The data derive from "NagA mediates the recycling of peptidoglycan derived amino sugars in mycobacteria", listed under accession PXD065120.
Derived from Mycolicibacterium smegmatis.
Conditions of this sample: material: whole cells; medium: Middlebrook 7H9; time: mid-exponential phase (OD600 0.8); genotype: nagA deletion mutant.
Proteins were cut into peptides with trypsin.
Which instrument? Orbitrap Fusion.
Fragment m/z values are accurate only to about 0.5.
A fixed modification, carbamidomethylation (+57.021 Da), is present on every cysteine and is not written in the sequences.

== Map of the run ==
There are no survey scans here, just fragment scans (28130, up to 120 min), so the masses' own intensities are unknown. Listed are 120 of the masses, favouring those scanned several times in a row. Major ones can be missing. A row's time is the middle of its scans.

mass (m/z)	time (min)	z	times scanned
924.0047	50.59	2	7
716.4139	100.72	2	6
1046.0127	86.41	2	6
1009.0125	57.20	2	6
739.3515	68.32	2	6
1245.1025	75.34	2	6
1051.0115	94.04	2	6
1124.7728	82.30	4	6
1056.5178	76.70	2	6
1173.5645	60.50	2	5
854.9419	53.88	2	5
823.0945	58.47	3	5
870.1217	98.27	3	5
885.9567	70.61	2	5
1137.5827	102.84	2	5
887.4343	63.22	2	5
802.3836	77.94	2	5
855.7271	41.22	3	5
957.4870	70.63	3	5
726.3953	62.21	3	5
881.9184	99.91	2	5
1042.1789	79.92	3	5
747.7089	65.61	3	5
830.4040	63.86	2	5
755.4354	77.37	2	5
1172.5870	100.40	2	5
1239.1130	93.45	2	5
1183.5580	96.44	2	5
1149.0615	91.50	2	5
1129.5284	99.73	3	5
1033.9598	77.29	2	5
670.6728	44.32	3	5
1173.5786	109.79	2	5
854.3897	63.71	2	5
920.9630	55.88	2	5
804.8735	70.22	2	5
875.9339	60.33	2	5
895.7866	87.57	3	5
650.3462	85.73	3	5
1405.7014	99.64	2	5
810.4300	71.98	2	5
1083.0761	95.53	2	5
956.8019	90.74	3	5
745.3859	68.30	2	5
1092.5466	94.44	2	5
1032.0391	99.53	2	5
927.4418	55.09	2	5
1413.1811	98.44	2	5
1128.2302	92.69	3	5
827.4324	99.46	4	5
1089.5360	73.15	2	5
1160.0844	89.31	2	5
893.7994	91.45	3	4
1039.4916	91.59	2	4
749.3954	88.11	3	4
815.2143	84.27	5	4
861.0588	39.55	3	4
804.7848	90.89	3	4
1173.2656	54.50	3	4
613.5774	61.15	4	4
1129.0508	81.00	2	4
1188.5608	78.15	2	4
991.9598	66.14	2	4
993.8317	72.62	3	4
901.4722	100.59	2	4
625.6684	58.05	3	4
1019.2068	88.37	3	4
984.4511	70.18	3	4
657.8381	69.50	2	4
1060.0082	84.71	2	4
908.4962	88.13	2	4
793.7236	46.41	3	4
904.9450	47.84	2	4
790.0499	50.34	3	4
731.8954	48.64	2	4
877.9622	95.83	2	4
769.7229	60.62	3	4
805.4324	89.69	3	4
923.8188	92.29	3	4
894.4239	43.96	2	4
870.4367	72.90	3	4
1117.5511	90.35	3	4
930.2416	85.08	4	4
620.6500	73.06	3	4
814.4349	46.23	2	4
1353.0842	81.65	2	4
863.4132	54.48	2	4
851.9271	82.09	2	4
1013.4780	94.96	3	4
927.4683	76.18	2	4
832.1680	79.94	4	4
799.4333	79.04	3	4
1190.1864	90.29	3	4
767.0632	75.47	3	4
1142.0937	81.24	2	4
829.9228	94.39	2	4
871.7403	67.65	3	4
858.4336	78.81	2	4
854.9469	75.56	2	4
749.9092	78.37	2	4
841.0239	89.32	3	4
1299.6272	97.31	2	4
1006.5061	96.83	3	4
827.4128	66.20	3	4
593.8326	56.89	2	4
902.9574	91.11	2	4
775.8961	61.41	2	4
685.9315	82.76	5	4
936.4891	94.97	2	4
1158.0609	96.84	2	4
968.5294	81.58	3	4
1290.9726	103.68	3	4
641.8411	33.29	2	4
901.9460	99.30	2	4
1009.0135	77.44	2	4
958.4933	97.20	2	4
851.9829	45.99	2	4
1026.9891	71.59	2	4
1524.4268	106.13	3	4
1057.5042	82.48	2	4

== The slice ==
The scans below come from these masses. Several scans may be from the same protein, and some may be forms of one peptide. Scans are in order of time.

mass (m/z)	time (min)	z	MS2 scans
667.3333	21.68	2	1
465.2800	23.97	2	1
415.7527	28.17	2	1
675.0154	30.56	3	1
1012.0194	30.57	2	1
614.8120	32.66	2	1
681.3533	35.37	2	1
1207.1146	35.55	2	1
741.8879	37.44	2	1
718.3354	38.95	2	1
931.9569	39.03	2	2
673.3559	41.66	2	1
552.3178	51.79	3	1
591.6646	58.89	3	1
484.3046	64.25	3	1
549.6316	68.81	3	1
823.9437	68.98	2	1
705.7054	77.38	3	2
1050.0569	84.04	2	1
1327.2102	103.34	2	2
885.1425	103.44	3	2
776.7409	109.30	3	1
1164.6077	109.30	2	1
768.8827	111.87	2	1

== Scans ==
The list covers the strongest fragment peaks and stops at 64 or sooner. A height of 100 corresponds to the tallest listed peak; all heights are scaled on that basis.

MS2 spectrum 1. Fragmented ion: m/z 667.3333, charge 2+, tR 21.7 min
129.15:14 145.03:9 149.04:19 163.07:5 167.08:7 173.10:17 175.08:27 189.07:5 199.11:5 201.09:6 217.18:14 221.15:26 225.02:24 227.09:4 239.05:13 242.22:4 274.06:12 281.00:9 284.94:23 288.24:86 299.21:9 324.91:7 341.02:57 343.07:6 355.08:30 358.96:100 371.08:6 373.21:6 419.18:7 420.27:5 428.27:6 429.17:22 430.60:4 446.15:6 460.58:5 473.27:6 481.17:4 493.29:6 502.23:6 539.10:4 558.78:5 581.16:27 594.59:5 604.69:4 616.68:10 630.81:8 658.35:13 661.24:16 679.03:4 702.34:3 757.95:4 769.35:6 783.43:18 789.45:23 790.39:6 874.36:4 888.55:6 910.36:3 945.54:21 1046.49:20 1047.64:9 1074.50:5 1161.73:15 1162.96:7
Hits:
- TASEGVKEEDIR, very strong, 99%
Matched peaks:
- a2, 145.03
- b2, 173.10
- y1, 175.08
- b3-H2O, 242.22
- y2, 288.24
- b4-H2O, 371.08
- b5-H2O, 428.27
- b5-NH3, 429.17
- b5, 446.15
- y8²⁺, 473.27
- precursor-H2O²⁺, 658.35
- y5, 661.24
- y6, 789.45
- y6 M+1, 790.39
- y7, 888.55
- y8, 945.54
- b10, 1046.49
- b10 M+1, 1047.64
- y9, 1074.50
- y10, 1161.73

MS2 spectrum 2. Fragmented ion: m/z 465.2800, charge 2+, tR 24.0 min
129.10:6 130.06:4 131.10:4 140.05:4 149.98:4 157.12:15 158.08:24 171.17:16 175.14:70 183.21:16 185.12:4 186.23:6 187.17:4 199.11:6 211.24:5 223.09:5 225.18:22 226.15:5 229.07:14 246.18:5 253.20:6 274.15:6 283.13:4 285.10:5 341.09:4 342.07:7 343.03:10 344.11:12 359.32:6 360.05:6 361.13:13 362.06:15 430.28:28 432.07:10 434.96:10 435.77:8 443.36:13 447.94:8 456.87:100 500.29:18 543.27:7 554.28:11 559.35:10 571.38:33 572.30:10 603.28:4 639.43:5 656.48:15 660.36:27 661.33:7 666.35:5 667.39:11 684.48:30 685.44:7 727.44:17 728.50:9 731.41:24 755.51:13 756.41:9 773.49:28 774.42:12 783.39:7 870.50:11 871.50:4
Hits:
- RLTEALAR, very strong, 99%
Matched peaks:
- a1, 129.10
- y1-H2O, 157.12
- y1-NH3, 158.08
- y1, 175.14
- y2-NH3, 229.07
- y2, 246.18
- b2-NH3, 253.20
- y3, 359.32
- y4, 430.28
- b4, 500.29
- b5-NH3, 554.28
- y5, 559.35
- b5, 571.38
- b5 M+1, 572.30
- a6, 656.48
- y6, 660.36
- y6 M+1, 661.33
- b6-H2O, 666.35
- b6-NH3, 667.39
- b6, 684.48
- b6 M+1, 685.44
- a7, 727.44
- b7, 755.51
- y7, 773.49
- y7 M+1, 774.42

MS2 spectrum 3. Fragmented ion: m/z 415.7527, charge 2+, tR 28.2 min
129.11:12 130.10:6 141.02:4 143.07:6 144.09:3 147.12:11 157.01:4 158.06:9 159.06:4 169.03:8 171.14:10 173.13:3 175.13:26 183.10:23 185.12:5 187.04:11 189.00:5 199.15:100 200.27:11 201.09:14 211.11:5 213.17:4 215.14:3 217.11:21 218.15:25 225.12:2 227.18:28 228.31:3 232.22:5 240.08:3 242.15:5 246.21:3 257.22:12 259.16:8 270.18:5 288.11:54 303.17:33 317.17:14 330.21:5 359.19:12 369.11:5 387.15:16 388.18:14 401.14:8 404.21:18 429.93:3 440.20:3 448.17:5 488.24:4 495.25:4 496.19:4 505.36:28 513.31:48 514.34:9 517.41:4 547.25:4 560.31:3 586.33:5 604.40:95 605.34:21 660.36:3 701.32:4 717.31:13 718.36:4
Hits:
- LLSEAVAK, very strong, 99%
Matched peaks:
- y1-H2O, 129.11
- y1, 147.12
- a2, 199.15
- y2-NH3, 201.09
- y2, 218.15
- b2, 227.18
- y5²⁺, 259.16
- y6²⁺, 303.17
- y3, 317.17
- y7²⁺, 359.19
- y6-H2O, 586.33
- y6, 604.40
- y6 M+1, 605.34
- y7, 717.31
- y7 M+1, 718.36

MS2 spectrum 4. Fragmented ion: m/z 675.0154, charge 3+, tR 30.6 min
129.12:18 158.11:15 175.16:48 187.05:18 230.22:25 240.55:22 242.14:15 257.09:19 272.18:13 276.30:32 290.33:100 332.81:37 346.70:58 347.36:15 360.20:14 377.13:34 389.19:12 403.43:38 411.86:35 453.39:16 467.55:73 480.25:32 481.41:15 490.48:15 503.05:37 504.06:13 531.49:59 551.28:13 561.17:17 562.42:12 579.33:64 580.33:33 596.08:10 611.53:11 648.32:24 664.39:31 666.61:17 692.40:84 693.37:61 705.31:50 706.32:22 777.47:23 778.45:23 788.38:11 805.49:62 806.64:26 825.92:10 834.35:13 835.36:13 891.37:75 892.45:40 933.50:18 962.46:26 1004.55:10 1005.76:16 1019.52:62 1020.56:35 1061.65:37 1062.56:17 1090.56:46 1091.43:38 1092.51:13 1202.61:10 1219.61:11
Hits:
- RGHEVIIQAGAGEGSAISDR, very strong, 99%
Matched peaks:
- a1, 129.12
- y1-NH3, 158.11
- y1, 175.16
- y2-H2O, 272.18
- b5²⁺ or y2, 290.33
- b6²⁺, 346.70
- y3-NH3, 360.20
- y3, 377.13
- b7²⁺, 403.43
- b8²⁺, 467.55
- b4, 480.25
- b9²⁺, 503.05
- b10²⁺, 531.49
- b5, 579.33
- y6, 648.32
- y14²⁺, 666.61
- b6, 692.40
- y7, 705.31
- y7 M+1, 706.32
- a7, 777.47
- b7-NH3, 788.38
- b7, 805.49
- b7 M+1, 806.64
- y8, 834.35
- y9, 891.37
- y9 M+1, 892.45
- b8, 933.50
- y10, 962.46
- b9, 1004.55
- y11, 1019.52
- y11 M+1, 1020.56
- b10, 1061.65
- b10 M+1, 1062.56
- y12, 1090.56
- y12 M+1, 1091.43

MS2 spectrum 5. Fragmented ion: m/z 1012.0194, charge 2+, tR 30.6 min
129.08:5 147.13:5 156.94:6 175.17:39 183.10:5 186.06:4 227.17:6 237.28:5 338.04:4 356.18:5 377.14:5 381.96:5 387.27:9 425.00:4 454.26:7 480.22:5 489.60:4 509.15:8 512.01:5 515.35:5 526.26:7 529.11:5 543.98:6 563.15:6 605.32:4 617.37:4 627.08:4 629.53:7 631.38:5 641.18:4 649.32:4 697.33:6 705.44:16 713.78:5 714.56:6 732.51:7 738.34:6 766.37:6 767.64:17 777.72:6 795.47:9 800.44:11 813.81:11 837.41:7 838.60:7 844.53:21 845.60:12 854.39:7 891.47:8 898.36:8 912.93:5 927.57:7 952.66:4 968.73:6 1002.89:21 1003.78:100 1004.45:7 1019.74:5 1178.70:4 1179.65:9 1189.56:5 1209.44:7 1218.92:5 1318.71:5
The same neutral mass as scan 4, at another charge and at about the same time. The peaks in common include that scan's b4, b9, y1, y3, y7 and y9.
Hits:
- RGHEVIIQAGAGEGSAISDR, very strong, 99%
Matched peaks:
- a1, 129.08
- y1, 175.17
- a2, 186.06
- y3, 377.14
- b4, 480.22
- y6-NH3, 631.38
- y7, 705.44
- b16²⁺, 767.64
- y9, 891.47
- precursor-H2O²⁺, 1002.89
- b9, 1004.45
- b12, 1189.56
- b13, 1318.71

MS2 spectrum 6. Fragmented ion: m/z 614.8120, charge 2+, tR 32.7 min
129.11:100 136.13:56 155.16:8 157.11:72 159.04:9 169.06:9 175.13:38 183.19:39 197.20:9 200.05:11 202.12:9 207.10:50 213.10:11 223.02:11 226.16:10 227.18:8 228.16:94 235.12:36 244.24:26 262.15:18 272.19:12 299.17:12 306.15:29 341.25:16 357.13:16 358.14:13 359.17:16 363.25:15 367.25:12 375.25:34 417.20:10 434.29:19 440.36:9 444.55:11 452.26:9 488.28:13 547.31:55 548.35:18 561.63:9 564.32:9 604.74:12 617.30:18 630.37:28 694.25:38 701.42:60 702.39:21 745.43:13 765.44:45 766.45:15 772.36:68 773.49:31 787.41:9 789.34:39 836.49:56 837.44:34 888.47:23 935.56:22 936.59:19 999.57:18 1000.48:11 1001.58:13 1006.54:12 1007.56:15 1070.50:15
Hits:
- GAVLVGDEPESR, very strong, 99%
Matched peaks:
- b2, 129.11
- y1-H2O, 157.11
- y1, 175.13
- b3, 228.16
- y2, 262.15
- b4, 341.25
- b5, 440.36
- y4, 488.28
- y5, 617.30
- y7, 789.34
- y8, 888.47
- y9, 1001.58

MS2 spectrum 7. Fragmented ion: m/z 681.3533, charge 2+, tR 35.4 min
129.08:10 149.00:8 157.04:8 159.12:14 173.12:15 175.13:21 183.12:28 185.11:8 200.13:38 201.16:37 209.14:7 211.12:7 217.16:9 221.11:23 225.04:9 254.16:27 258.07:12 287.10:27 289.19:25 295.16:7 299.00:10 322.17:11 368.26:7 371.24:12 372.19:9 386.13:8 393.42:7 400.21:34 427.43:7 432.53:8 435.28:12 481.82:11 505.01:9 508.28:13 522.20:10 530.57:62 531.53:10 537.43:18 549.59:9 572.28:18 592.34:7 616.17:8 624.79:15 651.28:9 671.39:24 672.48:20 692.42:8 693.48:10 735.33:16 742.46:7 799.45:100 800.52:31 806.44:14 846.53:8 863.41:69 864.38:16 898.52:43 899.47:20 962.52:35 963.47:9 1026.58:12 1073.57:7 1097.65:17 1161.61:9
Hits:
- LSAQVGAYHLM[Oxidation]R, very strong, 99%
Matched peaks:
- y1-H2O, 157.04
- a2, 173.12
- y1, 175.13
- b2-H2O, 183.12
- b3-H2O, 254.16
- y2, 322.17
- b4, 400.21
- y3, 435.28
- y8²⁺, 481.82
- y4, 572.28
- y11²⁺, 624.79
- y5, 735.33
- y6, 806.44
- y7, 863.41
- y7 M+1, 864.38
- y8, 962.52
- y8 M+1, 963.47
- y9-NH3, 1073.57
- y10, 1161.61

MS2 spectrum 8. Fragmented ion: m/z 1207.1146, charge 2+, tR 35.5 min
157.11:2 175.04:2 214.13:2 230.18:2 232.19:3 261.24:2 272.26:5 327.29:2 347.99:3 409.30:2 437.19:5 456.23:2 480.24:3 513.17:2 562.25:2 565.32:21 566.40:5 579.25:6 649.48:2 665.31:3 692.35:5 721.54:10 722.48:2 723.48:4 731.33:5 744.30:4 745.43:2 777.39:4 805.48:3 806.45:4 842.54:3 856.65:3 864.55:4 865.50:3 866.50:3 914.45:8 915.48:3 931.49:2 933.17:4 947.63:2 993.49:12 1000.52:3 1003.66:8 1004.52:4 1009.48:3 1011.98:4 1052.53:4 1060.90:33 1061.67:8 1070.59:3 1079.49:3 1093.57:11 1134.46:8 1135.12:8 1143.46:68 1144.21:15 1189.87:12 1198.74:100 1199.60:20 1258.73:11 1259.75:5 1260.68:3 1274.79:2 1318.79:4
Against scan 4, the neutral mass is about 390.19 Da heavier. The peaks in common include that scan's b4, b5, b6, b7 and b9. Shifted by that mass: that scan's y1 to 565.32 (y4 here).
Hits:
- RGHEVIIQAGAGEGSAISDRDFK, very strong, 99%
Matched peaks:
- b2, 214.13
- y3, 409.30
- b4, 480.24
- b5-NH3, 562.25
- y4, 565.32
- y4 M+1, 566.40
- b5, 579.25
- b6, 692.35
- a7, 777.39
- b7, 805.48
- b9, 1004.52
- b21²⁺, 1060.90
- b13, 1318.79

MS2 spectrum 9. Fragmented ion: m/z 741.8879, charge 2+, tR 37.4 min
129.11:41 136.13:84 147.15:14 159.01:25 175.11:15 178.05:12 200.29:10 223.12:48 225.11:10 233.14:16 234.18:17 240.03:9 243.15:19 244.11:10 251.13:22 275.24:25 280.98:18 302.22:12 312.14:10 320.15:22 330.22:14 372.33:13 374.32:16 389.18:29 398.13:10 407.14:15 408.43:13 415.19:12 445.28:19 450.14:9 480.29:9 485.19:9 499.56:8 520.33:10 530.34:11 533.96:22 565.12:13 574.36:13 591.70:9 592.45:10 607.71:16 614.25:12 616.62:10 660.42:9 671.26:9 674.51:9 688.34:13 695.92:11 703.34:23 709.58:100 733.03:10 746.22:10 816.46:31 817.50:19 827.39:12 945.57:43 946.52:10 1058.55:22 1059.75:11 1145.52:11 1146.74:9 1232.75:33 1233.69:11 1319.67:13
Hits:
- YSSSLELEEAVKK, very strong, 99%
Matched peaks:
- y1-H2O, 129.11
- y1, 147.15
- a2, 223.12
- b2-H2O, 233.14
- b2, 251.13
- y2, 275.24
- b3-H2O, 320.15
- y3, 374.32
- b4-H2O, 407.14
- y4, 445.28
- b5-H2O, 520.33
- y5, 574.36
- y6, 703.34
- precursor-H2O²⁺, 733.03
- y7, 816.46
- y7 M+1, 817.50
- y8, 945.57
- y8 M+1, 946.52
- y9, 1058.55
- y10, 1145.52
- y11, 1232.75
- y11 M+1, 1233.69
- y12 or b12-NH3, 1319.67

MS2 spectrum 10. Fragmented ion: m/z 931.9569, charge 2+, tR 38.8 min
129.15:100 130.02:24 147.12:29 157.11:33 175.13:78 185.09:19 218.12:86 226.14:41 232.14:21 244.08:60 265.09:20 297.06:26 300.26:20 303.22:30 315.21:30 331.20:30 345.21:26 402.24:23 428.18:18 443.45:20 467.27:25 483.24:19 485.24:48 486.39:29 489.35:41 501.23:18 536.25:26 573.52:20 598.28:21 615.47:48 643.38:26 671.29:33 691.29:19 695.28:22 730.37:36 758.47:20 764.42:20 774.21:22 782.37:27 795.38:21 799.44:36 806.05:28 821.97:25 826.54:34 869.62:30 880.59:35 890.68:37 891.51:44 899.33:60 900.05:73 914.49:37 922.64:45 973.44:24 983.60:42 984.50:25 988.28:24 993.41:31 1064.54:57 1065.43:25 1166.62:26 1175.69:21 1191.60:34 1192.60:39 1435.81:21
Hits:
- LADKGWQAACASDSALAK, very strong, 99%
Matched peaks:
- y1-H2O, 129.15
- y1, 147.12
- a2, 157.11
- b2, 185.09
- y2, 218.12
- b3, 300.26
- y3, 331.20
- y4, 402.24
- b4, 428.18
- b5-H2O, 467.27
- b5, 485.24
- y5, 489.35
- a6, 643.38
- b6, 671.29
- y7, 691.29
- b7-NH3 or y15²⁺, 782.37
- b7, 799.44
- y9, 922.64
- y10, 993.41
- y11, 1064.54
- y11 M+1, 1065.43
- y12, 1192.60
- y14, 1435.81

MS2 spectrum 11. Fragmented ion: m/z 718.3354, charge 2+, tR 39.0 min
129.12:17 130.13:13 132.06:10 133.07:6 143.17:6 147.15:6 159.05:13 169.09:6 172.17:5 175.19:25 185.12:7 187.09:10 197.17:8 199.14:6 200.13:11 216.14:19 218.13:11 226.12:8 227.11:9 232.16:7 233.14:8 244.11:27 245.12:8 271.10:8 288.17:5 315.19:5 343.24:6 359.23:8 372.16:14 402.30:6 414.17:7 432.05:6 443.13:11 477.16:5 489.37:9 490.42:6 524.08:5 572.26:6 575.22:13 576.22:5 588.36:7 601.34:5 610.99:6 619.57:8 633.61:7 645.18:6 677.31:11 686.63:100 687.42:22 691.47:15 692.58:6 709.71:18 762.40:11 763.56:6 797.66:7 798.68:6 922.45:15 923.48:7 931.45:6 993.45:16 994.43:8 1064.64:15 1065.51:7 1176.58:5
Against scan 10, this peptide measures about 427.24 Da lighter. Recurring here: scan 10's y1, y2, y4, y5, y7, y9, y10 and y11. Shifted by that mass: scan 10's b6 to 244.11 (b2 here), b7 to 372.16 (b3 here).
Hits:
- GWQAACASDSALAK, very strong, 99%
Matched peaks:
- y1-H2O, 129.12
- y1, 147.15
- immonium W, 159.05
- y2-H2O, 200.13
- a2, 216.14
- y2, 218.13
- b2-H2O, 226.12
- b2-NH3, 227.11
- b2, 244.11
- b3, 372.16
- y4, 402.30
- b4, 443.13
- y5, 489.37
- y7, 691.47
- y7 M+1, 692.58
- y8, 762.40
- y8 M+1, 763.56
- y9, 922.45
- y9 M+1, 923.48
- y10, 993.45
- y10 M+1, 994.43
- y11, 1064.64
- y11 M+1, 1065.51

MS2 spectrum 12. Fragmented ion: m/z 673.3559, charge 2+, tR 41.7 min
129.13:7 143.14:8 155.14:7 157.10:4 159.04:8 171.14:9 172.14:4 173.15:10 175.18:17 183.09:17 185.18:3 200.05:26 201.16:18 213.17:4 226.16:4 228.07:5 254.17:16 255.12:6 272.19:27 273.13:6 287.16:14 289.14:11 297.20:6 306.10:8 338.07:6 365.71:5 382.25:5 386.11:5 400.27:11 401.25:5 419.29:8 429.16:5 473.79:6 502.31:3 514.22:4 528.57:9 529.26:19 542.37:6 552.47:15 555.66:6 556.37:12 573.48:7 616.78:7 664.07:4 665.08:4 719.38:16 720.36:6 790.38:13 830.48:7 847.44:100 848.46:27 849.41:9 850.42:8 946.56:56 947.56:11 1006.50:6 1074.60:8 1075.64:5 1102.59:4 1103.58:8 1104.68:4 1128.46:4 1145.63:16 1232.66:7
Relative to scan 7, the neutral mass is about 15.99 Da lighter. The peaks in common include scan 7's b4 and y1. Moved by the same mass: that scan's y2 to 306.10, y3 to 419.29, y5 to 719.38, y7 to 847.44, y8 to 946.56.
Hits:
- LSAQVGAYHLMR, very strong, 99%
Matched peaks:
- y1-H2O, 157.10
- a2, 173.15
- y1, 175.18
- b2-H2O, 183.09
- b2, 201.16
- b3-H2O, 254.17
- b3, 272.19
- y2-NH3, 289.14
- y2, 306.10
- b4-H2O, 382.25
- b4, 400.27
- y3, 419.29
- y8²⁺, 473.79
- y4 or b6, 556.37
- y10²⁺, 573.48
- y11²⁺, 616.78
- y5, 719.38
- y5 M+1, 720.36
- y6 or b8, 790.38
- y7-NH3, 830.48
- y7, 847.44
- y7 M+1, 848.46
- y8, 946.56
- y8 M+1, 947.56
- y9, 1074.60
- y9 M+1, 1075.64
- y10, 1145.63
- y11, 1232.66

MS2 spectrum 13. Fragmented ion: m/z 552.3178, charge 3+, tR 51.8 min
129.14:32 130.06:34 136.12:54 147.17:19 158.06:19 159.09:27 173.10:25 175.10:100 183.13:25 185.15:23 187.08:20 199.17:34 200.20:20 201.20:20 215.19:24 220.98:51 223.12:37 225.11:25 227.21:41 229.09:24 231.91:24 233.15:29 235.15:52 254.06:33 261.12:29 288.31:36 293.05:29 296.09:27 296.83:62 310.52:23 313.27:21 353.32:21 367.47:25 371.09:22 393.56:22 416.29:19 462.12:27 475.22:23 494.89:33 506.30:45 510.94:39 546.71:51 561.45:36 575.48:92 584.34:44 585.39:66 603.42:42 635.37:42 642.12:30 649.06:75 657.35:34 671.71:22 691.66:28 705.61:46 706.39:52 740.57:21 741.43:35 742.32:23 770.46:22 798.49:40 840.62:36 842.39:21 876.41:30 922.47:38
Hits:
- RRPPILSEAEFLAR, very strong, 99%
Matched peaks:
- a1, 129.14
- y1-NH3, 158.06
- y1, 175.10
- y2-NH3, 229.09
- b2, 313.27
- b6²⁺, 367.47
- y8²⁺, 462.12
- b8²⁺, 475.22
- y4, 506.30
- b9²⁺, 510.94
- precursor-H2O³⁺, 546.71
- b10²⁺, 575.48
- b5-NH3, 603.42
- y5, 635.37
- b11²⁺, 649.06
- b12²⁺, 705.61
- y6, 706.39
- y8, 922.47

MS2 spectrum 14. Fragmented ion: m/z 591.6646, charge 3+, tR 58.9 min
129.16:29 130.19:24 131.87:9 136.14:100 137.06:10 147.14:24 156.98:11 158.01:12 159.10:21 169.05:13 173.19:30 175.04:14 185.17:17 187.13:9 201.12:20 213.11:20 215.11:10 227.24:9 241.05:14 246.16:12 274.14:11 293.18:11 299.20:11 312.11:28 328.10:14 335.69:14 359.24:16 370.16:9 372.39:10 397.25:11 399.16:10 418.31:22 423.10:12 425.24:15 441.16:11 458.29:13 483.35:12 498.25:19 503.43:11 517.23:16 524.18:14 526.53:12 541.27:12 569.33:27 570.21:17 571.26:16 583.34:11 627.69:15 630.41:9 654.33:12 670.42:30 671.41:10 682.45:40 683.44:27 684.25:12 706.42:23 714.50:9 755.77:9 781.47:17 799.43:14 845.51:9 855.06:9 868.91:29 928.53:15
Hits:
- KAGAAVALYEEPDVLVK, very strong, 99%
Matched peaks:
- y1-H2O or b3²⁺, 129.16
- immonium Y, 136.14
- y1, 147.14
- y2, 246.16
- y3, 359.24
- b5, 399.16
- y4, 458.29
- b6, 498.25
- b7, 569.33
- y6, 670.42
- y6 M+1, 671.41
- b8, 682.45
- y7-H2O, 781.47
- y7, 799.43
- b9, 845.51
- y8, 928.53

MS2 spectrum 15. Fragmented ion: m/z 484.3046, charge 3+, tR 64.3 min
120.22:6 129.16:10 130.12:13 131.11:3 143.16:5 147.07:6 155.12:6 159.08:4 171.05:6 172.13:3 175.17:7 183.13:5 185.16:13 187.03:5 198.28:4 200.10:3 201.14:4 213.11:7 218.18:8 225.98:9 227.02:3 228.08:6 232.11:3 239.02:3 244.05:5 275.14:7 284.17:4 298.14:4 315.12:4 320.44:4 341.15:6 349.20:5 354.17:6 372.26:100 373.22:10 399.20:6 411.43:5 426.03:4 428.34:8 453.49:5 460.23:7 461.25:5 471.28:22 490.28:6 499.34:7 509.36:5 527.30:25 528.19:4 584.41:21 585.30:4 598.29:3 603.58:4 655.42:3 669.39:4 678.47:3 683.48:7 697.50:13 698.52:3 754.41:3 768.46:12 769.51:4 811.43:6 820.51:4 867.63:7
Hits:
- KADLVIGAVLVPGAK, very strong, 99%
Matched peaks:
- y1-H2O, 129.16
- y1-NH3, 130.12
- y1, 147.07
- b2-NH3, 183.13
- y2-NH3, 201.14
- y2, 218.18
- y3, 275.14
- b3-NH3, 298.14
- b3, 315.12
- b7²⁺, 349.20
- y4, 372.26
- y4 M+1, 373.22
- b4, 428.34
- y5, 471.28
- b5-H2O, 509.36
- b5, 527.30
- b5 M+1, 528.19
- y6, 584.41
- y6 M+1, 585.30
- y7, 683.48
- b7, 697.50
- b7 M+1, 698.52
- y8, 754.41
- b8, 768.46
- b8 M+1, 769.51
- b9, 867.63

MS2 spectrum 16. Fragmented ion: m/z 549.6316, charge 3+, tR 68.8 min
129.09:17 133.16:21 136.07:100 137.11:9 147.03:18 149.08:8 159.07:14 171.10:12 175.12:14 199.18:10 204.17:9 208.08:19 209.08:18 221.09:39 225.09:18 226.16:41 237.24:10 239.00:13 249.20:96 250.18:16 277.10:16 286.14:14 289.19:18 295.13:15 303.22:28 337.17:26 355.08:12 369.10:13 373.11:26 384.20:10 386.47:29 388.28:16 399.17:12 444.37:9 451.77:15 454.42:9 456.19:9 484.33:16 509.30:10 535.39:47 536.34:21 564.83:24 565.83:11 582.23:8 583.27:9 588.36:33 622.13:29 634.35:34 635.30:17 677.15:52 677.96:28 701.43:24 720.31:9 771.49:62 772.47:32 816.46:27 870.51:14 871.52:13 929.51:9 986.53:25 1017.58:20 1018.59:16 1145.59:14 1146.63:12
Hits:
- YIQPQFVHVFVGGR, very strong, 99%
Matched peaks:
- immonium Y, 136.07
- y1, 175.12
- a2, 249.20
- b2, 277.10
- y3, 289.19
- y7²⁺, 386.47
- y4, 388.28
- b4-H2O, 484.33
- y9²⁺, 509.30
- y5, 535.39
- y5 M+1, 536.34
- y6, 634.35
- y6 M+1, 635.30
- y7, 771.49
- y7 M+1, 772.47
- y8, 870.51
- y9, 1017.58
- y9 M+1, 1018.59
- y10, 1145.59
- y10 M+1, 1146.63

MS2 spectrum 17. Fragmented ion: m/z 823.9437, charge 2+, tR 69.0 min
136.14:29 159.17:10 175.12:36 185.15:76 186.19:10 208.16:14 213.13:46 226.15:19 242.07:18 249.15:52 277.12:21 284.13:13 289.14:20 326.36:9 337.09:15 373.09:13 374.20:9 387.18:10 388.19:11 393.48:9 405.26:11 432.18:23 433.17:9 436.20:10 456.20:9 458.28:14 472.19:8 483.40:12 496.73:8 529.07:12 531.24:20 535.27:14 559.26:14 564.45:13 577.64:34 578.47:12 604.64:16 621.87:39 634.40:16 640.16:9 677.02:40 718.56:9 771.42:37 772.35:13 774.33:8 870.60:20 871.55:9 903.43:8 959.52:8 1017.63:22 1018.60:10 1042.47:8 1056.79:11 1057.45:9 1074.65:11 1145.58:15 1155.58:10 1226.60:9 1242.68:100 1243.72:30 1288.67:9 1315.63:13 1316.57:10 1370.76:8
Same neutral mass as scan 16, at another charge and at about the same time. The peaks in common include that scan's y1, y3, y5, y6, y7, y8, y9 and y10.
Hits:
- YIQPQFVHVFVGGR, very strong, 99%
Matched peaks:
- y1, 175.12
- a2, 249.15
- b2, 277.12
- y3, 289.14
- b3-H2O, 387.18
- y4 or b3-NH3, 388.19
- b3, 405.26
- y5, 535.27
- y11²⁺, 621.87
- y6, 634.40
- y7, 771.42
- y7 M+1, 772.35
- y8, 870.60
- y8 M+1, 871.55
- y9, 1017.63
- y9 M+1, 1018.60
- y10, 1145.58
- y11, 1242.68
- y11 M+1, 1243.72
- y12, 1370.76

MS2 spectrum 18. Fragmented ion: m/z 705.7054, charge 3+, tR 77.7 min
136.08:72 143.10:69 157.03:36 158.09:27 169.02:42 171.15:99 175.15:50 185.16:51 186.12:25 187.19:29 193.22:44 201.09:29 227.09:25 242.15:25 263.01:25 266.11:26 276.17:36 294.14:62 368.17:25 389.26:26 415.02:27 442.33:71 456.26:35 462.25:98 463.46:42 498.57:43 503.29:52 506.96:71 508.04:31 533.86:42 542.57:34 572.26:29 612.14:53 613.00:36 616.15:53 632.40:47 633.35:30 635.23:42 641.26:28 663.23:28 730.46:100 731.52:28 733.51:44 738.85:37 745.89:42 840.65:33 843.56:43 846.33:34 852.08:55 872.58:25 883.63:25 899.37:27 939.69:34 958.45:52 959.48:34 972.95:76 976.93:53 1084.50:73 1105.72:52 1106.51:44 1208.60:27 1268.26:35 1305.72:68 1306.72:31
Hits:
- VAAGM[Oxidation]GAHVTVFDLNINTLR, very strong, 99%
Matched peaks:
- a2, 143.10
- b2, 171.15
- y1, 175.15
- b3, 242.15
- y3, 389.26
- b10²⁺, 456.26
- y4 or b6, 503.29
- y6, 730.46
- y6 M+1, 731.52
- y7, 843.56
- y8, 958.45
- y8 M+1, 959.48
- y18²⁺, 972.95
- y9, 1105.72
- y11, 1305.72
- y11 M+1, 1306.72

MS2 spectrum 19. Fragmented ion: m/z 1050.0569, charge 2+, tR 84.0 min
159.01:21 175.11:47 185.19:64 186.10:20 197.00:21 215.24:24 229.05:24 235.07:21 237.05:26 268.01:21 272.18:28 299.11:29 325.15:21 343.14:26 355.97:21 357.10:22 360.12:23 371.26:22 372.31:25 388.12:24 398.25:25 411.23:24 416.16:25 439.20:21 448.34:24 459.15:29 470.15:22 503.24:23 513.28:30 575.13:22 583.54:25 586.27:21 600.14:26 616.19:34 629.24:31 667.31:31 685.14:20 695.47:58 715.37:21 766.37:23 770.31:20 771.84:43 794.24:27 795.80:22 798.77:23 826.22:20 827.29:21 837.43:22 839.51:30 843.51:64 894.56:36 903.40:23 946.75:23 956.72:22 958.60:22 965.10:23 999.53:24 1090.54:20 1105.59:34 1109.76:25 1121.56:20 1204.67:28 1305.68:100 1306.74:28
Against scan 18, the neutral mass is about 16.00 Da lighter. The peaks in common include scan 18's y1, y7, y8, y9 and y11. Shifted by that mass, divided by the ion's charge: scan 18's b10²⁺ to 448.34, y18²⁺ to 965.10.
Hits:
- VAAGMGAHVTVFDLNINTLR, very strong, 99%
Matched peaks:
- y1, 175.11
- b4, 299.11
- y3-H2O, 371.26
- b10²⁺, 448.34
- a6, 459.15
- y4, 503.24
- y5, 616.19
- a8, 667.31
- b8, 695.47
- a9, 766.37
- y13²⁺, 771.84
- y7, 843.51
- y8, 958.60
- y18²⁺, 965.10
- y9, 1105.59
- y10, 1204.67
- y11, 1305.68
- y11 M+1, 1306.74

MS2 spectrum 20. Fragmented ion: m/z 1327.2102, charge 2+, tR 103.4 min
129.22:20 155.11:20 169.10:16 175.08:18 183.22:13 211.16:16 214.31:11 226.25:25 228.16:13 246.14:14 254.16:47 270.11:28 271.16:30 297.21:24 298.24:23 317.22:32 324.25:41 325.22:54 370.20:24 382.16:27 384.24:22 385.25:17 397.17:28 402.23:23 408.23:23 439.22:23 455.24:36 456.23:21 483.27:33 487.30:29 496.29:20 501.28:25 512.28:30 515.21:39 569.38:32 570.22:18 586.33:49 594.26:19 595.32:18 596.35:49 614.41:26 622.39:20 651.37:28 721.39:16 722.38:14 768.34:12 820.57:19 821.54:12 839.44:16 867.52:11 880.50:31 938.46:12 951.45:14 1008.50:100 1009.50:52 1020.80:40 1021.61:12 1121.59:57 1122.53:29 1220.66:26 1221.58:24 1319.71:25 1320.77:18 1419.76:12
Hits:
- GVLMGGVPGVAPAEVVVIGAGTAGYNAAR, very strong, 98%
Matched peaks:
- a2, 129.22
- y1, 175.08
- y2-H2O, 228.16
- y2, 246.14
- b3, 270.11
- y3, 317.22
- b4-NH3, 384.24
- a6, 487.30
- b6, 515.21
- a7, 586.33
- y5, 594.26
- b7-H2O, 596.35
- b7, 614.41
- y6, 651.37
- y7, 722.38
- b9, 768.34
- a10, 839.44
- b10, 867.52
- y9, 880.50
- b11, 938.46
- y10, 951.45
- y11, 1008.50
- y11 M+1, 1009.50
- y22²⁺, 1020.80
- y12, 1121.59
- y12 M+1, 1122.53
- y13, 1220.66
- y13 M+1, 1221.58
- y14, 1319.71
- y14 M+1, 1320.77

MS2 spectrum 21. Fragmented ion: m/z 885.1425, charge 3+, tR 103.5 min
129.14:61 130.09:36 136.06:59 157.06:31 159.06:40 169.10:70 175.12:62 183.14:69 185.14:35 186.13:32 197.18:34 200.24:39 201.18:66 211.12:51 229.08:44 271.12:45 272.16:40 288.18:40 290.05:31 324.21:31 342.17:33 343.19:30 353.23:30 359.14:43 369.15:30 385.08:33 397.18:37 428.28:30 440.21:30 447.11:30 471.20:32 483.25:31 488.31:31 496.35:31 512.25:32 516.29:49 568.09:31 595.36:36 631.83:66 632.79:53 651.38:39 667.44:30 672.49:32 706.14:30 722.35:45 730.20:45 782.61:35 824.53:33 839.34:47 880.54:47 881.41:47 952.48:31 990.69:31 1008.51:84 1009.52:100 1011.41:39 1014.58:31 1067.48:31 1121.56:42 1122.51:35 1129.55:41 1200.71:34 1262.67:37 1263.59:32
Same neutral mass as scan 20, in a different charge state and at about the same time. The peaks in common include that scan's y1, y6, y7, y9, y11 and y12.
Hits:
- GVLMGGVPGVAPAEVVVIGAGTAGYNAAR, strong, 90%
Matched peaks:
- a2, 129.14
- immonium Y, 136.06
- b2, 157.06
- y1, 175.12
- y6, 651.38
- y7, 722.35
- y9, 880.54
- y11, 1008.51
- y12, 1121.56
- y12 M+1, 1122.51

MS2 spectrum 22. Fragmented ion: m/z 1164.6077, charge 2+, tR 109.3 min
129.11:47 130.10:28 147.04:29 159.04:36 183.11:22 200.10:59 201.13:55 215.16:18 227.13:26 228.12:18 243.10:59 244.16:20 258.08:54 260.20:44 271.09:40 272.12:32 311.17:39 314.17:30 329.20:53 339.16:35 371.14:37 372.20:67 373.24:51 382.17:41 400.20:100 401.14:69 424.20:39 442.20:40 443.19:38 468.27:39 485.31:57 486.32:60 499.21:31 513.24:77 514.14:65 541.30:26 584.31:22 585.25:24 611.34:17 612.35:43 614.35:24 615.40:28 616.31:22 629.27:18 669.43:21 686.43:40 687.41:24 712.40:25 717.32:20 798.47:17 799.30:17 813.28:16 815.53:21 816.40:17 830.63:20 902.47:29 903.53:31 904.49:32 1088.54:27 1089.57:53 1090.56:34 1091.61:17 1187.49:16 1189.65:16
Hits:
- AAGAEIVNTADQVWSEAELLLK, very strong, 99%
Matched peaks:
- y1-H2O, 129.11
- y1, 147.04
- immonium W, 159.04
- b3-NH3, 183.11
- b3, 200.10
- y2, 260.20
- b4, 271.09
- a5, 372.20
- b5-H2O, 382.17
- b5, 400.20
- y4-H2O, 468.27
- y4, 486.32
- b6, 513.24
- a7, 584.31
- b7, 612.35
- y5, 615.40
- y6-NH3, 669.43
- y6, 686.43
- y7-NH3, 798.47
- y7, 815.53
- y8, 902.47
- y9, 1088.54

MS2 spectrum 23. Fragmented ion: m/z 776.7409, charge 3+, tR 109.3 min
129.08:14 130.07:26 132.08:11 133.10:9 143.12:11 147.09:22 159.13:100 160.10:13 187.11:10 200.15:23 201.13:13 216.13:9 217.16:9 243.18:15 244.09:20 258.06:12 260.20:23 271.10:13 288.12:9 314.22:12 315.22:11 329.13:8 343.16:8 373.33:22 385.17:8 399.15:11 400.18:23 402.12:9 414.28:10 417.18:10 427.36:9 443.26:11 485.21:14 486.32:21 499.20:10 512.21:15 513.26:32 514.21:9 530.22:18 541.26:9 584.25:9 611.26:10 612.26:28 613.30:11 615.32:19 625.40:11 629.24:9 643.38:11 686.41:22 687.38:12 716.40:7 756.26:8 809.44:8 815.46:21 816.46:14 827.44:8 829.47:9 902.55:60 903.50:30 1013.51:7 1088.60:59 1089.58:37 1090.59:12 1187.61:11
The same neutral mass as scan 22, at another charge and at about the same time. Recurring here: scan 22's y1, y2, y4, y5, y6, y7, y8 and y9.
Hits:
- AAGAEIVNTADQVWSEAELLLK, very strong, 99%
Matched peaks:
- y1-H2O, 129.08
- y1-NH3, 130.07
- b2, 143.12
- y1, 147.09
- immonium W, 159.13
- y3²⁺, 187.11
- b3, 200.15
- y2-NH3 or a4, 243.18
- y2, 260.20
- b4, 271.10
- y3, 373.33
- b5, 400.18
- y4, 486.32
- b6, 513.26
- b6 M+1, 514.21
- y5, 615.32
- y6, 686.41
- y6 M+1, 687.38
- b9-H2O, 809.44
- y7, 815.46
- y7 M+1, 816.46
- b9, 827.44
- y8, 902.55
- y8 M+1, 903.50
- b11, 1013.51
- y9, 1088.60
- y9 M+1, 1089.58
- y10, 1187.61

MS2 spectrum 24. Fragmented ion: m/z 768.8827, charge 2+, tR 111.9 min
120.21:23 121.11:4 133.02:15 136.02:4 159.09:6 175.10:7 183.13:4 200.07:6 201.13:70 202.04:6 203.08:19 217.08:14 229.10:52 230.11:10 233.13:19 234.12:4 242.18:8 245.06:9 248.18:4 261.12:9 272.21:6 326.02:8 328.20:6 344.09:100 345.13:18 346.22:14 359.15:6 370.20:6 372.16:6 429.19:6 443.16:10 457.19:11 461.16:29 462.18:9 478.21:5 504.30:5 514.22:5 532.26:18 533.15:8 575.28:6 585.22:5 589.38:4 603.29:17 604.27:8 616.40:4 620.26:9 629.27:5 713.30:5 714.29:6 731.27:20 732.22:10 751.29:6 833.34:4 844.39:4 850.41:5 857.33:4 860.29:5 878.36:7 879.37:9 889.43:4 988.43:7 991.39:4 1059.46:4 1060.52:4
Hits:
- DLDLPFTDAAQFLA, very strong, 99%
Matched peaks:
- immonium F, 120.21
- a2, 201.13
- y2, 203.08
- b2, 229.10
- b3-H2O, 326.02
- b3, 344.09
- a4, 429.19
- b4, 457.19
- y4-NH3, 461.16
- y4-NH3 M+1, 462.18
- y4, 478.21
- y5-NH3, 532.26
- y5-NH3 M+1, 533.15
- y6-NH3, 603.29
- y6-NH3 M+1, 604.27
- y6, 620.26
- a8, 889.43
- b9, 988.43
- b10, 1059.46

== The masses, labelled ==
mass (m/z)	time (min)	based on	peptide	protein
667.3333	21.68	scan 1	TASEGVKEEDIR	rne
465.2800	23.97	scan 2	RLTEALAR	rne
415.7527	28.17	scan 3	LLSEAVAK	ald
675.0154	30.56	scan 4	RGHEVIIQAGAGEGSAISDR	ald
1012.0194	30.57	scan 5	RGHEVIIQAGAGEGSAISDR	ald
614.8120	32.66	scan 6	GAVLVGDEPESR	rne
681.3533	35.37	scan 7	LSAQVGAYHLM[Oxidation]R	ald
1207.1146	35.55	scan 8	RGHEVIIQAGAGEGSAISDRDFK	ald
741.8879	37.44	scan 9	YSSSLELEEAVKK	ald
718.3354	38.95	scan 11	GWQAACASDSALAK	ald
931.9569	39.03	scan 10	LADKGWQAACASDSALAK	ald
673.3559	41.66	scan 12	LSAQVGAYHLMR	ald
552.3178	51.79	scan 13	RRPPILSEAEFLAR	rne
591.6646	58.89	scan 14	KAGAAVALYEEPDVLVK	rne
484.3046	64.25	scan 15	KADLVIGAVLVPGAK	ald
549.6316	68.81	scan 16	YIQPQFVHVFVGGR	sufC
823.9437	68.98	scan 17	YIQPQFVHVFVGGR	sufC
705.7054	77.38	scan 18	VAAGM[Oxidation]GAHVTVFDLNINTLR	ald
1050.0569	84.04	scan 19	VAAGMGAHVTVFDLNINTLR	ald
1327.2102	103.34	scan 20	GVLMGGVPGVAPAEVVVIGAGTAGYNAAR	ald
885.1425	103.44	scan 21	GVLMGGVPGVAPAEVVVIGAGTAGYNAAR	ald
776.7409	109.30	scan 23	AAGAEIVNTADQVWSEAELLLK	ald
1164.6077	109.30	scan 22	AAGAEIVNTADQVWSEAELLLK	ald
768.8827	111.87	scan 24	DLDLPFTDAAQFLA	ald

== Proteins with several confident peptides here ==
- Scans 1, 2, 6, 13 and 14: 5 peptides of Ribonuclease E (rne, A0R152). These scans cover residues 148-159, 363-376, 553-564, 588-604 and 754-761 of its 1037 residues.
- Scans 3, 4, 5, 7, 8, 9, 10, 11, 12, 15, 18, 19, 20, 21, 22, 23 and 24: 12 peptides of Alanine dehydrogenase (ald, A0QVQ8). These scans cover residues 29-73, 140-151, 157-205, 219-245, 324-341 and 350-371 of its 371 residues.